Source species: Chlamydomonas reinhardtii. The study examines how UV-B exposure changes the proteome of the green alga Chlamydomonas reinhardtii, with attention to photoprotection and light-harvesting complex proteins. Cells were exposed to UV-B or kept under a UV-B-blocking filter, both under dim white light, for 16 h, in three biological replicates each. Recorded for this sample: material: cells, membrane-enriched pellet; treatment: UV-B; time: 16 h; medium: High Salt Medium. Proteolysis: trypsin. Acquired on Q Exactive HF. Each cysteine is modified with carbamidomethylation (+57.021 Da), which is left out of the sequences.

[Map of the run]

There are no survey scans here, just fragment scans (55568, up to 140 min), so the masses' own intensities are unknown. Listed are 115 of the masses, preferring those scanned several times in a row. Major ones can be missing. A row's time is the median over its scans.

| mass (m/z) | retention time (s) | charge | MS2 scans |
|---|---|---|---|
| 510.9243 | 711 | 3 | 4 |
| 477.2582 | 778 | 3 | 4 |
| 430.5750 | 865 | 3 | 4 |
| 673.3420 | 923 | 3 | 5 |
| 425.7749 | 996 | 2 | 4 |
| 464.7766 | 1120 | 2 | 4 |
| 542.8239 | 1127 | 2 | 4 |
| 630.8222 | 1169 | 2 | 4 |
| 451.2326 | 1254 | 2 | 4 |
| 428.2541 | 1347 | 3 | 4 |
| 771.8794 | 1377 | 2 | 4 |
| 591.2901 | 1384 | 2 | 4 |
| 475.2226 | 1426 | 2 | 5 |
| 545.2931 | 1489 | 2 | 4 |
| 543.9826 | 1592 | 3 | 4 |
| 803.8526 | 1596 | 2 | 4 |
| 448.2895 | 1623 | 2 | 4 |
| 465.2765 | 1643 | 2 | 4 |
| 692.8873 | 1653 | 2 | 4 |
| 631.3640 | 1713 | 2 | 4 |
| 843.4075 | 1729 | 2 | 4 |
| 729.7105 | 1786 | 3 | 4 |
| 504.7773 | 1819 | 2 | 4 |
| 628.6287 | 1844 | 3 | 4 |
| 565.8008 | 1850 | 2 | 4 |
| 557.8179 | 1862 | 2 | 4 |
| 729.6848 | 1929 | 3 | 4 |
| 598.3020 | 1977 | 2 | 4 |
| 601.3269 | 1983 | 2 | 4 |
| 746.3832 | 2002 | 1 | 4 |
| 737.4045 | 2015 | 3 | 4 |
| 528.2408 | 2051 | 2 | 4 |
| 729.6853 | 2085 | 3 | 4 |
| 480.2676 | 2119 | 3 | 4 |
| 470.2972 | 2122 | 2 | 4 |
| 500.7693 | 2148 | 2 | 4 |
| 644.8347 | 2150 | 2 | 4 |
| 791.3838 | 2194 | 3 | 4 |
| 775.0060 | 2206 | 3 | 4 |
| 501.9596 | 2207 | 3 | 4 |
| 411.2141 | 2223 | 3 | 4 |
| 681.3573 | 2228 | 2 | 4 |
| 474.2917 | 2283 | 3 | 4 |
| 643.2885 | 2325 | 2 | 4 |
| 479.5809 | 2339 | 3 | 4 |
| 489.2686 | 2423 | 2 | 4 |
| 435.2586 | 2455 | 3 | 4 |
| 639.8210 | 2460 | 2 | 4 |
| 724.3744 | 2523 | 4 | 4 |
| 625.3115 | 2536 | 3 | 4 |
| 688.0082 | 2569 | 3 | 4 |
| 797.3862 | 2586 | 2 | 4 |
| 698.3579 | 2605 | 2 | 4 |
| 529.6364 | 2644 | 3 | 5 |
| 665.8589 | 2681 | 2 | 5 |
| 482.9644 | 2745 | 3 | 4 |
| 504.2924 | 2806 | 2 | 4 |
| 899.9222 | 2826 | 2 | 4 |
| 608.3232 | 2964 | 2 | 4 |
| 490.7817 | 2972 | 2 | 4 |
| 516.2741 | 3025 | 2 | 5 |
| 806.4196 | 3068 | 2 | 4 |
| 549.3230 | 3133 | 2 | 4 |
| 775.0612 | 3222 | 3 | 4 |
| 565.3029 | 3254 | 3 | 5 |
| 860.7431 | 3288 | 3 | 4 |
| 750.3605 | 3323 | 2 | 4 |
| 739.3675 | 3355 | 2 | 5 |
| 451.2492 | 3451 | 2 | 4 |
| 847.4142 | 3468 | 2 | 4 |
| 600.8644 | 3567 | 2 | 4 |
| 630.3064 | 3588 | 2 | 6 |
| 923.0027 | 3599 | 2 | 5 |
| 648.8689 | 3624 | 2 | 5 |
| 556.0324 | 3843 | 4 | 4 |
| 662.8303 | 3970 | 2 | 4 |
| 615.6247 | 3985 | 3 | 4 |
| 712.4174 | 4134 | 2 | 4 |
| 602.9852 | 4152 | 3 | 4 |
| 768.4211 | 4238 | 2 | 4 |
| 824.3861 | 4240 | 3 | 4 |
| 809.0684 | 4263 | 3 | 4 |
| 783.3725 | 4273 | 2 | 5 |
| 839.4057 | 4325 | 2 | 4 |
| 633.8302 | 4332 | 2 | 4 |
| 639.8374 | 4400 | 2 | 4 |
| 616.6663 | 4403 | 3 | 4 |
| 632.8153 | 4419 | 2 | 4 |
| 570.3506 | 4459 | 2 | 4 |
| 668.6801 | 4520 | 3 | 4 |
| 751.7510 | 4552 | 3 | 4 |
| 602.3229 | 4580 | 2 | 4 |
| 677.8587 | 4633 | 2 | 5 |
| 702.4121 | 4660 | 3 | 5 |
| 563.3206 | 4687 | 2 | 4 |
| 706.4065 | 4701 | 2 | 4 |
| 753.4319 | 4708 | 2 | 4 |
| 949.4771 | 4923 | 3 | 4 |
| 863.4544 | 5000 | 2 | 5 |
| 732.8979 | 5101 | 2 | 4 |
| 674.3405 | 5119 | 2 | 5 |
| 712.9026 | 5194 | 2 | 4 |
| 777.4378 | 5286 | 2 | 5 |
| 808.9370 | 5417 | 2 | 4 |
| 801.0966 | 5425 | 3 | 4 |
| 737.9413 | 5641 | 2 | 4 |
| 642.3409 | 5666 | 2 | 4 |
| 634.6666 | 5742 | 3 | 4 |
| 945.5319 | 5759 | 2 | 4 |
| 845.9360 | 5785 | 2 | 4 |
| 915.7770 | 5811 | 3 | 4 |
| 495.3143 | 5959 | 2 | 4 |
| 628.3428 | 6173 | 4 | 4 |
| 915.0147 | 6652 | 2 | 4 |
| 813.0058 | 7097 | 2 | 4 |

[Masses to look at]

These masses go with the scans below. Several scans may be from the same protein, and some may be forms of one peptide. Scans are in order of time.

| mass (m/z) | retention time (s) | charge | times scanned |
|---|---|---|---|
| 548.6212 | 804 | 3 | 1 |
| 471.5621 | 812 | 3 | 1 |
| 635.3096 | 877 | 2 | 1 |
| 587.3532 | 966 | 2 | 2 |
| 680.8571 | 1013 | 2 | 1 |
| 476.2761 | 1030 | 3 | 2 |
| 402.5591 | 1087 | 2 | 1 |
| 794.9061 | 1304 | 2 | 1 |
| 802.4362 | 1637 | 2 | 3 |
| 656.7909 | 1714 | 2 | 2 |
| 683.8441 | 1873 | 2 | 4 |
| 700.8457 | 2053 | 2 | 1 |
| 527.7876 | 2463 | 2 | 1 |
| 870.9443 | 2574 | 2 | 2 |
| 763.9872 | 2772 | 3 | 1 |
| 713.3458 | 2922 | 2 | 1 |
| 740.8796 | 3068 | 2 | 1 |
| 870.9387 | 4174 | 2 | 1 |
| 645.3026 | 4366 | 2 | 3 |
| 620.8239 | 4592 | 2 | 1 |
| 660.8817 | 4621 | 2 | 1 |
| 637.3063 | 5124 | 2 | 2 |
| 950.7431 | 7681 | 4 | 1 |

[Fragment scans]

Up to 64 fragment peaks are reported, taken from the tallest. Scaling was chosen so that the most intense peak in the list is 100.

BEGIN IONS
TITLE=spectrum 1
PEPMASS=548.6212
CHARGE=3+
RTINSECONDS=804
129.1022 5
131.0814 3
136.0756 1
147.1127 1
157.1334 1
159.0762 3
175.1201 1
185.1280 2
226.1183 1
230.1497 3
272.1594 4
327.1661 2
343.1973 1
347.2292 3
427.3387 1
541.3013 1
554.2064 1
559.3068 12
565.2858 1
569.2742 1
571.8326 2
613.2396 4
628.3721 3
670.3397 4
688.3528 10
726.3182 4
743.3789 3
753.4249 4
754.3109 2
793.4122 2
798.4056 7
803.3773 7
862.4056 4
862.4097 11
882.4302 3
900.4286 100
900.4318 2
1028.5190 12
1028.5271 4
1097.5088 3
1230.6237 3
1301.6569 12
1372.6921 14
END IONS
Interpreted peaks:
129.1022: y1-H2O
131.0814: a2
147.1127: y1
159.0762: b2
272.1594: b3
343.1973: b4
347.2292: y3
541.3013: y5-H2O
554.2064: internal PDEPD
559.3068: y5
565.2858: y10 2+
670.3397: y6-H2O
688.3528: y6
803.3773: y7
882.4302: y8-H2O
900.4318: y8
1028.5271: y9
1230.6237: y11
1301.6569: y12
1372.6921: y13
ID: SALAATTKPDEPDSLK
P(correct): 0.99

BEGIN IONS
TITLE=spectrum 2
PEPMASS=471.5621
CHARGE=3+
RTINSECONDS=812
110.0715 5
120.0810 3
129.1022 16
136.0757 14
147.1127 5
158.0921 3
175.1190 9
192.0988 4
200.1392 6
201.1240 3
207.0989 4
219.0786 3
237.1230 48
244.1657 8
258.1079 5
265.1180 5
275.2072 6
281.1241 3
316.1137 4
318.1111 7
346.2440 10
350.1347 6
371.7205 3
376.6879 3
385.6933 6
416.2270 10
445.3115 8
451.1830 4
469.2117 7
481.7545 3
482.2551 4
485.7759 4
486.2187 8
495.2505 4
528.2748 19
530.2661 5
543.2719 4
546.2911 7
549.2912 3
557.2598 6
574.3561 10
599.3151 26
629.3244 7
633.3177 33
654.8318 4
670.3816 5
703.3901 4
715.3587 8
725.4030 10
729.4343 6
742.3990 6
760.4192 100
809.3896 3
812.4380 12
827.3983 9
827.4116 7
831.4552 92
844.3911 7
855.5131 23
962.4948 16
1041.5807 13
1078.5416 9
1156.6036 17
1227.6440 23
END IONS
Interpreted peaks:
129.1022: y1-H2O
136.0757: Imm-Y
147.1127: y1
200.1392: internal AK
237.1230: a2
258.1079: internal AGE
265.1180: b2
275.2072: y2
316.1137: internal GEE
318.1111: internal ADM
346.2440: y3
350.1347: internal YAD
416.2270: y8 2+
445.3115: y4
451.1830: b4
481.7545: y9 2+
482.2551: y9 2+ M+1
574.3561: y5
703.3901: y6
760.4192: y7
831.4552: y8
962.4948: y9
ID: TYADMAGEEVAKK
P(correct): 0.99

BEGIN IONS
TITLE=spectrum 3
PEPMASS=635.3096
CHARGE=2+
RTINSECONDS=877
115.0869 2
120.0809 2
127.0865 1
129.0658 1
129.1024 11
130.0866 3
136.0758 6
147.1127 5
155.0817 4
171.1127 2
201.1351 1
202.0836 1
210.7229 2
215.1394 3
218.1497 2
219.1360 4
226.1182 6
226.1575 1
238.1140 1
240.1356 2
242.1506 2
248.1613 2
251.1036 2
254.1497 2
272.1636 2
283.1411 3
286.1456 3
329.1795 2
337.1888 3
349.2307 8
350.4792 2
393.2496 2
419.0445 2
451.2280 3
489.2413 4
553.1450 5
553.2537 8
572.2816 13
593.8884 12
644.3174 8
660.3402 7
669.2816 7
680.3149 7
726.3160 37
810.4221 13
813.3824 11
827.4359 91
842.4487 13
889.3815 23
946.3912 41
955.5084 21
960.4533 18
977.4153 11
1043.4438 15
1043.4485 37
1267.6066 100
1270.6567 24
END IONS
Interpreted peaks:
129.1024: y1-H2O
130.0866: y1-NH3
136.0758: Imm-Y
147.1127: y1
218.1497: y2
669.2816: y7
726.3160: y8
889.3815: y9
946.3912: y10
1043.4485: y11
ID: IIPGYGGGM[Dioxidation]SSAK
P(correct): 0.85

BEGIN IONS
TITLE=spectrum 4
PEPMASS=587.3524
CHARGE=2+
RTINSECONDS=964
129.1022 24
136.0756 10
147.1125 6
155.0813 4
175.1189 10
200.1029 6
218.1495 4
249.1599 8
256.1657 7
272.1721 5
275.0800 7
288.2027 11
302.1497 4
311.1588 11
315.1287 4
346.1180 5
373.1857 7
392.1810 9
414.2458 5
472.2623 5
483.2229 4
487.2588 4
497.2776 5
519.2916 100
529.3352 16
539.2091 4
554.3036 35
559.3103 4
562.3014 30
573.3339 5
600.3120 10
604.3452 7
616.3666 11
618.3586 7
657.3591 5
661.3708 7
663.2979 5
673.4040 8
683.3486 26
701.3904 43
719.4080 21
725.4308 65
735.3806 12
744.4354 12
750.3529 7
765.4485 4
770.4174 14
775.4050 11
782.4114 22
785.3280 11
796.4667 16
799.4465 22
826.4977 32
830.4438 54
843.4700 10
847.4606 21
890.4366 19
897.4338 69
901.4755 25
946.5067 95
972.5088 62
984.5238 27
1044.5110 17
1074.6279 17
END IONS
Interpreted peaks:
129.1022: y1-H2O
147.1125: y1
218.1495: y2
302.1497: internal PGF
373.1857: internal PGFA
519.2916: y5
618.3586: y6
701.3904: y7-H2O
719.4080: y7
830.4438: y8-NH3
847.4606: y8
1074.6279: y10
ID: VKVQTVPGFAK
P(correct): 0.99
Probably mixed in: AGPGDNVGMNIK, charge 2, m/z 586.79; its peaks: y5 562.3014, y6 661.3708, y8 890.4366, y10 1044.5110

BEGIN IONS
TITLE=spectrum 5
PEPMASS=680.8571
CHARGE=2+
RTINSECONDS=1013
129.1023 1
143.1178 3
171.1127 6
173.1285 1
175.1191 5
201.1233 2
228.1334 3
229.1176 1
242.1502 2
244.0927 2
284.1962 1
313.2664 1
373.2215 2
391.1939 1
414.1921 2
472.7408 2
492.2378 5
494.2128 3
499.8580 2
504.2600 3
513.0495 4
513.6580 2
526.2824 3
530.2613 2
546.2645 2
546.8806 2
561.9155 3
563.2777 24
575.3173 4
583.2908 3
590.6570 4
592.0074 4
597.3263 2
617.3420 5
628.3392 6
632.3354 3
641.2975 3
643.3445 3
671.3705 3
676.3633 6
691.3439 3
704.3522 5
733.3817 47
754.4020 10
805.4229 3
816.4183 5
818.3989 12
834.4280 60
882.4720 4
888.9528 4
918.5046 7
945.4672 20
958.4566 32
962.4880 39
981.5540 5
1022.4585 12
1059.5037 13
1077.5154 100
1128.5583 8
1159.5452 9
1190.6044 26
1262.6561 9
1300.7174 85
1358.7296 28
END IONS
Interpreted peaks:
143.1178: a2
171.1127: b2
175.1191: y1
201.1233: internal ID-CO
229.1176: internal ID
242.1502: internal GIA
244.0927: internal DQ
284.1962: b3
391.1939: y3
472.7408: y9-H2O 2+
492.2378: y4
530.2613: y10-H2O 2+
563.2777: y5
676.3633: y6
733.3817: y7
816.4183: y8-H2O
834.4280: y8
945.4672: y9-NH3
962.4880: y9
1059.5037: y10-H2O
1077.5154: y10
1190.6044: y11
ID: VAIDQTGIATTDR
P(correct): 0.99

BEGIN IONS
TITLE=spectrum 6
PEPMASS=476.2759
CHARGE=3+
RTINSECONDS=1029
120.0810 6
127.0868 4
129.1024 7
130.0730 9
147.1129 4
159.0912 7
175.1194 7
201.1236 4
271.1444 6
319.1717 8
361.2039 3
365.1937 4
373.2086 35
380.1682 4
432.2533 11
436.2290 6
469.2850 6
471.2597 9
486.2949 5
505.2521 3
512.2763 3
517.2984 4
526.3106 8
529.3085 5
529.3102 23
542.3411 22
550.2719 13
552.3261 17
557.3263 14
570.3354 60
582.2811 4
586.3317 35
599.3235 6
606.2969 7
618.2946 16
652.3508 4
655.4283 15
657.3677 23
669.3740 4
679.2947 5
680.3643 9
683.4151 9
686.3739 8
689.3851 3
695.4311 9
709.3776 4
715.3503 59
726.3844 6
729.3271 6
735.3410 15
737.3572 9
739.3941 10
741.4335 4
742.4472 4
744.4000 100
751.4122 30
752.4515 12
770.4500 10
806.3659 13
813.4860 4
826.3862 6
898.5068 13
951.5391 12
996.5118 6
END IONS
Interpreted peaks:
120.0810: b2-NH3 2+
175.1194: y1
201.1236: internal IS
319.1717: y3
373.2086: internal TISA
432.2533: y4
469.2850: b4
471.2597: y10-NH3 2+
512.2763: y5-NH3
529.3085: y5
542.3411: a5
552.3261: b5-H2O
570.3354: b5
586.3317: y6
655.4283: a6
657.3677: y7
683.4151: b6
726.3844: y8-H2O
744.4000: y8
770.4500: b7
898.5068: b9
ID: VRVNTISAGPLGSR
P(correct): 0.99

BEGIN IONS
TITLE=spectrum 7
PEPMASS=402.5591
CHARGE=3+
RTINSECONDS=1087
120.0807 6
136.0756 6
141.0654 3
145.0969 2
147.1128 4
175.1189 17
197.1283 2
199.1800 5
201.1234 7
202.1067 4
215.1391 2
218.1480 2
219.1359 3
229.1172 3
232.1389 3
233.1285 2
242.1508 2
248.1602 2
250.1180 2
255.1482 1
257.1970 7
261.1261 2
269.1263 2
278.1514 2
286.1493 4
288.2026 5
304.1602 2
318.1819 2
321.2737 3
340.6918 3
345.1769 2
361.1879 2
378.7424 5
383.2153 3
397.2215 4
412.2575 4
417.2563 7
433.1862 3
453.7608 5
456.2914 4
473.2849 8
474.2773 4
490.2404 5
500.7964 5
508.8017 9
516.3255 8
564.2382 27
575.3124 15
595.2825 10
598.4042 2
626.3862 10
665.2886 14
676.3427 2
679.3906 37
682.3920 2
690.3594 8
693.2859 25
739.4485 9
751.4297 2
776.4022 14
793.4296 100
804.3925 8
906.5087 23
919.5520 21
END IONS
Interpreted peaks:
136.0756: Imm-Y
175.1189: y1
201.1234: internal DI-CO
229.1172: internal DI
397.2215: y6 2+
417.2563: y3
453.7608: y7 2+
516.3255: y4
679.3906: y5
776.4022: y6-NH3
793.4296: y6
906.5087: y7
ID: ADIINYVNKR
P(correct): 0.99

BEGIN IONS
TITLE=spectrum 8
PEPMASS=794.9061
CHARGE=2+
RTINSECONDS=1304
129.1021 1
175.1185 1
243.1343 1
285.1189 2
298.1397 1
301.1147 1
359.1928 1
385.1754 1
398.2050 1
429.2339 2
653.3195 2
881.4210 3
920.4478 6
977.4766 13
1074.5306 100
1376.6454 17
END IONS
Interpreted peaks:
175.1185: y1
920.4478: y10
977.4766: y11
1074.5306: y12
1376.6454: y16
ID: LVSGSAPGGGAAAFAAER
P(correct): 0.90

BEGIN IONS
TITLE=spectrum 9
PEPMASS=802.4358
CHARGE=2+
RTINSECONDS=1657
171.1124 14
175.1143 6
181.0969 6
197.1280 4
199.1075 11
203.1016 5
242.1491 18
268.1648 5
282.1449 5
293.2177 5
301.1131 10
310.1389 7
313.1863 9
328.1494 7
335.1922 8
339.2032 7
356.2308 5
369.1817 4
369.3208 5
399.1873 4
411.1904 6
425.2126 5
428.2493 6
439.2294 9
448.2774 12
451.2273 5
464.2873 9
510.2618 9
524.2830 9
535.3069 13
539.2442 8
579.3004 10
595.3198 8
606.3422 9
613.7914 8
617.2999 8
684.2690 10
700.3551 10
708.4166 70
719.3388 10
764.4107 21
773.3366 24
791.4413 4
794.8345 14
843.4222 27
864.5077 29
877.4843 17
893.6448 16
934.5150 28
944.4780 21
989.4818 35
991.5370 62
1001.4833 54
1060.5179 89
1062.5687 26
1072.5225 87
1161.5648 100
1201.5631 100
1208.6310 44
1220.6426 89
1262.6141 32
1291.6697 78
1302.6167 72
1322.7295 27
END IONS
Interpreted peaks:
171.1124: b2
242.1491: b3
313.1863: b4
335.1922: y3
448.2774: y4
524.2830: b7-H2O
535.3069: y5
595.3198: b8-H2O
606.3422: y6
764.4107: y8
877.4843: y9
934.5150: y10
991.5370: y11
1062.5687: y12
1220.6426: y14
1291.6697: y15
ID: GLAAAGTAGGLGTASLTSK
P(correct): 0.99

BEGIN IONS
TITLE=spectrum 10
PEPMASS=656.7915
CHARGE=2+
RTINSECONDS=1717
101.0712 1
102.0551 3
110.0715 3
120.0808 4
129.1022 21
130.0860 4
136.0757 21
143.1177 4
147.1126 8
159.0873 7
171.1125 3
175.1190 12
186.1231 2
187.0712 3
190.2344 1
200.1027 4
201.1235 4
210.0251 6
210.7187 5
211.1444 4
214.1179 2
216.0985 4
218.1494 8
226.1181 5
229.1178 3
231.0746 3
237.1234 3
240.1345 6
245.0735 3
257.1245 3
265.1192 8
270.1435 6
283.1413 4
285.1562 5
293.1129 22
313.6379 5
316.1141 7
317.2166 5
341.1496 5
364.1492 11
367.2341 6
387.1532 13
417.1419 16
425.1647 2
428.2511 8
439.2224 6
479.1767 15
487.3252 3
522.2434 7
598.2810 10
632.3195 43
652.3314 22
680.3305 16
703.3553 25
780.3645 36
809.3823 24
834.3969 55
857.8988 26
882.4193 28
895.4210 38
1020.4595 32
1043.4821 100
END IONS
Interpreted peaks:
102.0551: a1
129.1022: y1-H2O
130.0860: y1-NH3
136.0757: Imm-Y
147.1126: y1
201.1235: y2-NH3
218.1494: y2
265.1192: a2
293.1129: b2
316.1141: internal GEE
317.2166: y3
364.1492: b3
428.2511: y4-H2O
479.1767: b4
632.3195: y6
703.3553: y7
834.3969: y8
1020.4595: y10
ID: [Formyl]-TYADMAGEEVAK
P(correct): 0.85

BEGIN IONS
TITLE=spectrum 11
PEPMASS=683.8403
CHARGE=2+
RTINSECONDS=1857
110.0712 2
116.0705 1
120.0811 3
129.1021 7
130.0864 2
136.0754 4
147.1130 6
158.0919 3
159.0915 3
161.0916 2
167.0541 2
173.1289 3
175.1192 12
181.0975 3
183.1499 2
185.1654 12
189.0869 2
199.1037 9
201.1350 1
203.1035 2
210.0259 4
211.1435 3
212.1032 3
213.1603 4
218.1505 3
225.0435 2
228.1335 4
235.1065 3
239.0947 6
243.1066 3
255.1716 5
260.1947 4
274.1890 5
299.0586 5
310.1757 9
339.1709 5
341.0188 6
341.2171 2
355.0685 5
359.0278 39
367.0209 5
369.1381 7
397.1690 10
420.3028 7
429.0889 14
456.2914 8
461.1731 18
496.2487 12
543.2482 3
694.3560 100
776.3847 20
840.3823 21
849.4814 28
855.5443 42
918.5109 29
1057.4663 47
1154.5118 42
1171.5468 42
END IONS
Interpreted peaks:
129.1021: y1-H2O
130.0864: y1-NH3
136.0754: Imm-Y
147.1130: y1
159.0915: Imm-W
185.1654: a2
213.1603: b2
310.1757: y2
339.1709: y5-NH3 2+
461.1731: internal PTM[Oxidation]D
694.3560: y5
1057.4663: y8
1154.5118: y9
ID: LVPTM[Oxidation]DPTWYK
P(correct): 0.99

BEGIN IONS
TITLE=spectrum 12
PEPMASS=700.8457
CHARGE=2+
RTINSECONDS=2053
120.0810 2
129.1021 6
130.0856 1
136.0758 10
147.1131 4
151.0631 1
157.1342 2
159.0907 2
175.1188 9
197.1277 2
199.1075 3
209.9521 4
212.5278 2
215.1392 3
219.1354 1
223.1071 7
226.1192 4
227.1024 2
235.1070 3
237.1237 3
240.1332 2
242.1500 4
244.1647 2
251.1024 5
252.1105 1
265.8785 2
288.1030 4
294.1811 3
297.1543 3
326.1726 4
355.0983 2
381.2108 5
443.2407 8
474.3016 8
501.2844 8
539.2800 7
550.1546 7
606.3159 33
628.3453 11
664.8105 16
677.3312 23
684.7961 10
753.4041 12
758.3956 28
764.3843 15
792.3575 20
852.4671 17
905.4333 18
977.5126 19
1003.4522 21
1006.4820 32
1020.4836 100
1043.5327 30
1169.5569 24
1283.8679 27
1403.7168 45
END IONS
Interpreted peaks:
129.1021: y1-H2O
130.0856: y1-NH3
136.0758: Imm-Y
147.1131: y1
223.1071: a2
251.1024: b2
297.1543: internal APQ
381.2108: y3
606.3159: y5
764.3843: y7
1003.4522: b9-NH3
1020.4836: b9
ID: SYICLSAPQAYK
P(correct): 0.90

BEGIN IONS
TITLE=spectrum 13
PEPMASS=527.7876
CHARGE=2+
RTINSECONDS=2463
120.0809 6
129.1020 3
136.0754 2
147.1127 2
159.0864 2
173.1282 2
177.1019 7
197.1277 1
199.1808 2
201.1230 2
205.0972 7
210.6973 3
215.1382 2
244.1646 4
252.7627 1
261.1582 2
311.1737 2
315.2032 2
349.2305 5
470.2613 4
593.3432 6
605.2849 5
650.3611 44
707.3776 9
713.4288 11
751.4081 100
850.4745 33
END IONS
Interpreted peaks:
120.0809: Imm-F
173.1282: internal VT-CO
177.1019: a2
201.1230: internal VT
205.0972: b2
261.1582: internal FL
593.3432: y5
650.3611: y6
751.4081: y7
850.4745: y8
ID: GFVTGGTFLR
P(correct): 0.90

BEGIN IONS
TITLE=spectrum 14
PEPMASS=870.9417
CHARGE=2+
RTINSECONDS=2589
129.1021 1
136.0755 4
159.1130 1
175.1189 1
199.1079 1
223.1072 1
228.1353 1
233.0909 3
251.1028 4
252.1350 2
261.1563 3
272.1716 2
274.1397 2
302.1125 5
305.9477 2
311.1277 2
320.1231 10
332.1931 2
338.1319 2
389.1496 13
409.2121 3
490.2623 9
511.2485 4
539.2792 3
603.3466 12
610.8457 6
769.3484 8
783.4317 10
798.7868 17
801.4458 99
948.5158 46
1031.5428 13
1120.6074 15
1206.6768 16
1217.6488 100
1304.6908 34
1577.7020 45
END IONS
Interpreted peaks:
129.1021: y1-H2O
136.0755: Imm-Y
199.1079: internal PT
223.1072: a2
233.0909: b2-H2O
251.1028: b2
261.1563: y3
274.1397: internal SSV
320.1231: b3-H2O
332.1931: y4
338.1319: b3
490.2623: y6
603.3466: y7
783.4317: y9-H2O
801.4458: y9
948.5158: y10
1120.6074: y12
1217.6488: y13
1304.6908: y14
ID: YSSVSPTAFPTLGTAGGK
P(correct): 0.99

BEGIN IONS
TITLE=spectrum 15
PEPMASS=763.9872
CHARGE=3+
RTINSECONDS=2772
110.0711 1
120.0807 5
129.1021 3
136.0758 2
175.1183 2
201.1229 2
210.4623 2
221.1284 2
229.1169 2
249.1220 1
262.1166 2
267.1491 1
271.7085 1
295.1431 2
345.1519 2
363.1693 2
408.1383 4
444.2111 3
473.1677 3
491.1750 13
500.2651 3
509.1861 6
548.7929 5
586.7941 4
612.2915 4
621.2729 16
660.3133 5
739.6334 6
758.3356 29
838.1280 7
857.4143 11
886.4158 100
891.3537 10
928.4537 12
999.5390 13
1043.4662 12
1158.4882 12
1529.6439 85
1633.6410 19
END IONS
Interpreted peaks:
110.0711: Imm-H
120.0807: Imm-F
175.1183: y1
262.1166: b3
345.1519: b4-H2O
363.1693: b4
621.2729: y5
758.3356: y6
857.4143: y7
928.4537: y8
1043.4662: y9
1158.4882: y10
1633.6410: y15
ID: GGFTFFSSDDADDAVHCQGTR
P(correct): 0.99

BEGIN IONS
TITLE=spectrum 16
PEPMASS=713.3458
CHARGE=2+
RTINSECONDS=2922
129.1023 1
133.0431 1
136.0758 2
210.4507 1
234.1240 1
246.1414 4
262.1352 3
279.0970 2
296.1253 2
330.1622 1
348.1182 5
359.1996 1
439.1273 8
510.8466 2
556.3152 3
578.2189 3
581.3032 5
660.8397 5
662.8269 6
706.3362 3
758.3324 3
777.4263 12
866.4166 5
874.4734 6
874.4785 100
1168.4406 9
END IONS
Interpreted peaks:
133.0431: Imm-C(cam)
136.0758: Imm-Y
279.0970: b2
439.1273: b3
581.3032: y5
777.4263: y7
874.4785: y8
ID: YDCLPPVFATSR
P(correct): 0.90

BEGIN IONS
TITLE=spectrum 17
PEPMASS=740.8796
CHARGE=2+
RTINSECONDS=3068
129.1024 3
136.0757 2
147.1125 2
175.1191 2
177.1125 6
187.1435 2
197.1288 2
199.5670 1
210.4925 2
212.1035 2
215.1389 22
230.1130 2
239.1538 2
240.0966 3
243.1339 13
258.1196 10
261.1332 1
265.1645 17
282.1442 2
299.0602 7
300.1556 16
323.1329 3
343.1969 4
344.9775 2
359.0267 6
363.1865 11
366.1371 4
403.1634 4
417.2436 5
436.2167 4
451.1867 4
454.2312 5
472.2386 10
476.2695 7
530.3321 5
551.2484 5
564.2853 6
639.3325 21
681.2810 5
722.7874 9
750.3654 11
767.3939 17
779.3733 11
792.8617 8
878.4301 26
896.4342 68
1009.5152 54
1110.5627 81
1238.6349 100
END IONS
Interpreted peaks:
129.1024: y1-H2O
136.0757: Imm-Y
147.1125: y1
212.1035: internal GAT-H2O
215.1389: a2
230.1130: internal GAT
243.1339: b2
282.1442: b3-H2O
300.1556: b3
343.1969: internal GATL
363.1865: y3
454.2312: b5-H2O
472.2386: b5
476.2695: y4
639.3325: y5
750.3654: y6-NH3
767.3939: y6
878.4301: y7-H2O
896.4342: y7
1009.5152: y8
1110.5627: y9
1238.6349: y11
ID: LEGATLEQYLSEK
P(correct): 0.99

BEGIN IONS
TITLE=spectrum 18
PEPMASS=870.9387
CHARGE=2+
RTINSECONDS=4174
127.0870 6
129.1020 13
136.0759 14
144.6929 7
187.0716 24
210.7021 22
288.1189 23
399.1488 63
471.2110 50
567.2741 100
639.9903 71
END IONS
Interpreted peaks:
129.1020: y1-H2O
136.0759: Imm-Y
187.0716: internal GE
288.1189: b3
399.1488: b4-H2O
567.2741: y5
ID: ETGEVIVFEGIYAADK
P(correct): 0.60

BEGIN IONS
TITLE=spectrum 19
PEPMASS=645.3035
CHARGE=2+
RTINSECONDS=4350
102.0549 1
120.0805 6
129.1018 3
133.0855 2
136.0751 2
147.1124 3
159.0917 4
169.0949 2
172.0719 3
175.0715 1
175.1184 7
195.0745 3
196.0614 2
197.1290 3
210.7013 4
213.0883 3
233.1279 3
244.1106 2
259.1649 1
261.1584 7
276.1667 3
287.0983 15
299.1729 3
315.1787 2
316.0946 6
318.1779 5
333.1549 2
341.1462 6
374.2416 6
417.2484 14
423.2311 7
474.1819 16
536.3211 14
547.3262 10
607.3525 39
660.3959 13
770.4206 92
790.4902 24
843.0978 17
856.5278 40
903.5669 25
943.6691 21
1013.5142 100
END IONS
Interpreted peaks:
102.0549: a1
120.0805: Imm-F
136.0751: Imm-Y
159.0917: Imm-W
175.1184: y1
213.0883: b2-CH4SO
261.1584: internal LF
276.1667: y2
316.0946: b3-H2O
423.2311: y3
536.3211: y4
607.3525: y5
770.4206: y6
1013.5142: y8
ID: EM[Oxidation]GWYALFTR
P(correct): 0.99

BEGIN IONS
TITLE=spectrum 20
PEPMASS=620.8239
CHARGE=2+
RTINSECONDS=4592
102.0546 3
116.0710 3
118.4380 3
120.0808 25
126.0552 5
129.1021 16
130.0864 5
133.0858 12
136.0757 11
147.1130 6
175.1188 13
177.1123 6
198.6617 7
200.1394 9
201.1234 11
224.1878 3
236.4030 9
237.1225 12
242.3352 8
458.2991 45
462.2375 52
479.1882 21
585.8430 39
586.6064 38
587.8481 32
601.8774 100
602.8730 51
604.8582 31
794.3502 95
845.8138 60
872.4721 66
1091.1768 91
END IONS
Interpreted peaks: nothing assigned
ID: not identified

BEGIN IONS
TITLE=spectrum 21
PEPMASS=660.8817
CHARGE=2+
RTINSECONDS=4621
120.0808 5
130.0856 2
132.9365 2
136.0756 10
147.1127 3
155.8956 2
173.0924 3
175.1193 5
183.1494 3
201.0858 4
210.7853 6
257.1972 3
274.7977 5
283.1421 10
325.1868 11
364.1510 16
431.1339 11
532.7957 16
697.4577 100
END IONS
Interpreted peaks:
120.0808: Imm-F
130.0856: y1-NH3
136.0756: Imm-Y
147.1127: y1
173.0924: a2
201.0858: b2
325.1868: internal PAGV
364.1510: b3
697.4577: y7
ID: AEYFIPAGVLLK
P(correct): 0.90

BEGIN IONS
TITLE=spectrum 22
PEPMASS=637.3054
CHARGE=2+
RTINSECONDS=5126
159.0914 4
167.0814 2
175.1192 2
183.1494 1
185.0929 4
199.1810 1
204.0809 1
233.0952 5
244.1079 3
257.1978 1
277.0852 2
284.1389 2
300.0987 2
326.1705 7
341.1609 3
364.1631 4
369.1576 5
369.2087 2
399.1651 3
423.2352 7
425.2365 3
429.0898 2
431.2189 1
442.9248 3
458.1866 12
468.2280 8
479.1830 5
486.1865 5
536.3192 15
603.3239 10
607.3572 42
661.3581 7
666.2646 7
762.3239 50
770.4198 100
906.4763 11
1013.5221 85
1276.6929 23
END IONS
Compared with scan 19, this peptide measures about 16.00 Da lighter. Recurring here: scan 19's y1, y3, y4, y5, y6 and y8.
Interpreted peaks:
159.0914: Imm-W
175.1192: y1
233.0952: a2
244.1079: internal GW
300.0987: b3-H2O
423.2352: y3
536.3192: y4
607.3572: y5
770.4198: y6
1013.5221: y8
ID: EMGWYALFTR
P(correct): 0.99

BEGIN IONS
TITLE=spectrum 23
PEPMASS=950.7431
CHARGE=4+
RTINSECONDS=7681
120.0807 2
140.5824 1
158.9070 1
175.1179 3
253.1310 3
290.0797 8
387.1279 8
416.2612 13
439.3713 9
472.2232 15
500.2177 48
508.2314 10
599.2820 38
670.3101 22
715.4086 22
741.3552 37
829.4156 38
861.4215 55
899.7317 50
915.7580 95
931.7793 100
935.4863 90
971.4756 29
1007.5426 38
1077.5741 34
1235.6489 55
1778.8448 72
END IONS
Interpreted peaks: nothing assigned
ID: unidentified

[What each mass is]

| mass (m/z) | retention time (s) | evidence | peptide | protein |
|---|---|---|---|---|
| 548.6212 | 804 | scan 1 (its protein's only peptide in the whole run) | SALAATTKPDEPDSLK | Uncharacterized protein (A0A2K3CZI4) (rests on one peptide) |
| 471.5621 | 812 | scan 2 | TYADMAGEEVAKK | CR057 protein (Q84X74) |
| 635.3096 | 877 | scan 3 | IIPGYGGGM[Dioxidation]SSAK | Uncharacterized protein (A0A2K3DQI2) |
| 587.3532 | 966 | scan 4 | VKVQTVPGFAK | CR057 protein (Q84X74) |
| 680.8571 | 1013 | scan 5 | VAIDQTGIATTDR | Peptidase M11 gametolysin domain-containing protein (A8J363) |
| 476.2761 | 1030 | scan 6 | VRVNTISAGPLGSR | Uncharacterized protein (A0A2K3DQI2) |
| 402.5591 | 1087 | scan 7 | ADIINYVNKR | Uncharacterized protein (A0A2K3DJ22) |
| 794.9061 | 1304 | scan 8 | LVSGSAPGGGAAAFAAER | DNA-directed RNA polymerase subunit beta (A0A2K3DJ39) |
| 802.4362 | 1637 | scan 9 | GLAAAGTAGGLGTASLTSK | LrgB-like protein (A0A2K3DD95) |
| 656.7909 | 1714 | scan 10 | [Formyl]-TYADMAGEEVAK | CR057 protein (Q84X74) |
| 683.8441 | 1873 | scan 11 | LVPTM[Oxidation]DPTWYK | Uncharacterized protein (A8IE17) |
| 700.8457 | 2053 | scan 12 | SYICLSAPQAYK | Peptidase M11 gametolysin domain-containing protein (A8J363) |
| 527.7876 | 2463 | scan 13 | GFVTGGTFLR | Peptidase S49 domain-containing protein (A0A2K3DAQ7) |
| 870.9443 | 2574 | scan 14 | YSSVSPTAFPTLGTAGGK | Peptidase S49 domain-containing protein (A0A2K3DAQ7) |
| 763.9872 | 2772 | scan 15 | GGFTFFSSDDADDAVHCQGTR | Uncharacterized protein (A0A2K3DJ22) |
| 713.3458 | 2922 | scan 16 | YDCLPPVFATSR | Uncharacterized protein (A0A2K3DJ22) |
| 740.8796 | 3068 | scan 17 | LEGATLEQYLSEK | Eukaryotic translation initiation factor 3 subunit K (A8JHW7) |
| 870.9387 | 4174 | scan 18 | ETGEVIVFEGIYAADK (uncertain) | CCB1 (A5H8H8), if the peptide is right |
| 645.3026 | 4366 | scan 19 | EM[Oxidation]GWYALFTR | CR057 protein (Q84X74) |
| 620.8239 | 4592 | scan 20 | unknown | - |
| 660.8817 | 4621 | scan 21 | AEYFIPAGVLLK | DNA-directed RNA polymerase subunit beta (A0A2K3DJ39) |
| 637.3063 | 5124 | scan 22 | EMGWYALFTR | CR057 protein (Q84X74) |
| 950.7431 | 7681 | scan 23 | unknown | - |

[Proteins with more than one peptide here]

- Scans 2, 4, 10, 19 and 22: 4 peptides of CR057 protein (CHLRE_03g172300v5, Q84X74). These scans cover residues 144-156, 185-195 and 302-311 of its 351 residues.
- Scans 3 and 6: 2 peptides of Uncharacterized protein (CHLRE_06g294950v5, A0A2K3DQI2). These scans cover residues 258-270 and 290-303 of its 374 residues.
- Scans 5 and 12: 2 peptides of Peptidase M11 gametolysin domain-containing protein (CHLRE_03g144564v5, A8J363). These scans cover residues 475-486 and 525-537 of its 756 residues.
- Scans 7, 15 and 16: 3 peptides of Uncharacterized protein (CHLRE_07g321400v5, A0A2K3DJ22). These scans cover residues 117-137, 236-245 and 1268-1279 of its 1914 residues.
- Scans 8 and 21: 2 peptides of DNA-directed RNA polymerase subunit beta (CHLRE_07g322176v5, A0A2K3DJ39). These scans cover residues 260-271 and 285-302 of its 1047 residues.
- Scans 13 and 14: 2 peptides of Peptidase S49 domain-containing protein (CHLRE_10g444550v5, A0A2K3DAQ7). These scans cover residues 234-243 and 377-394 of its 770 residues.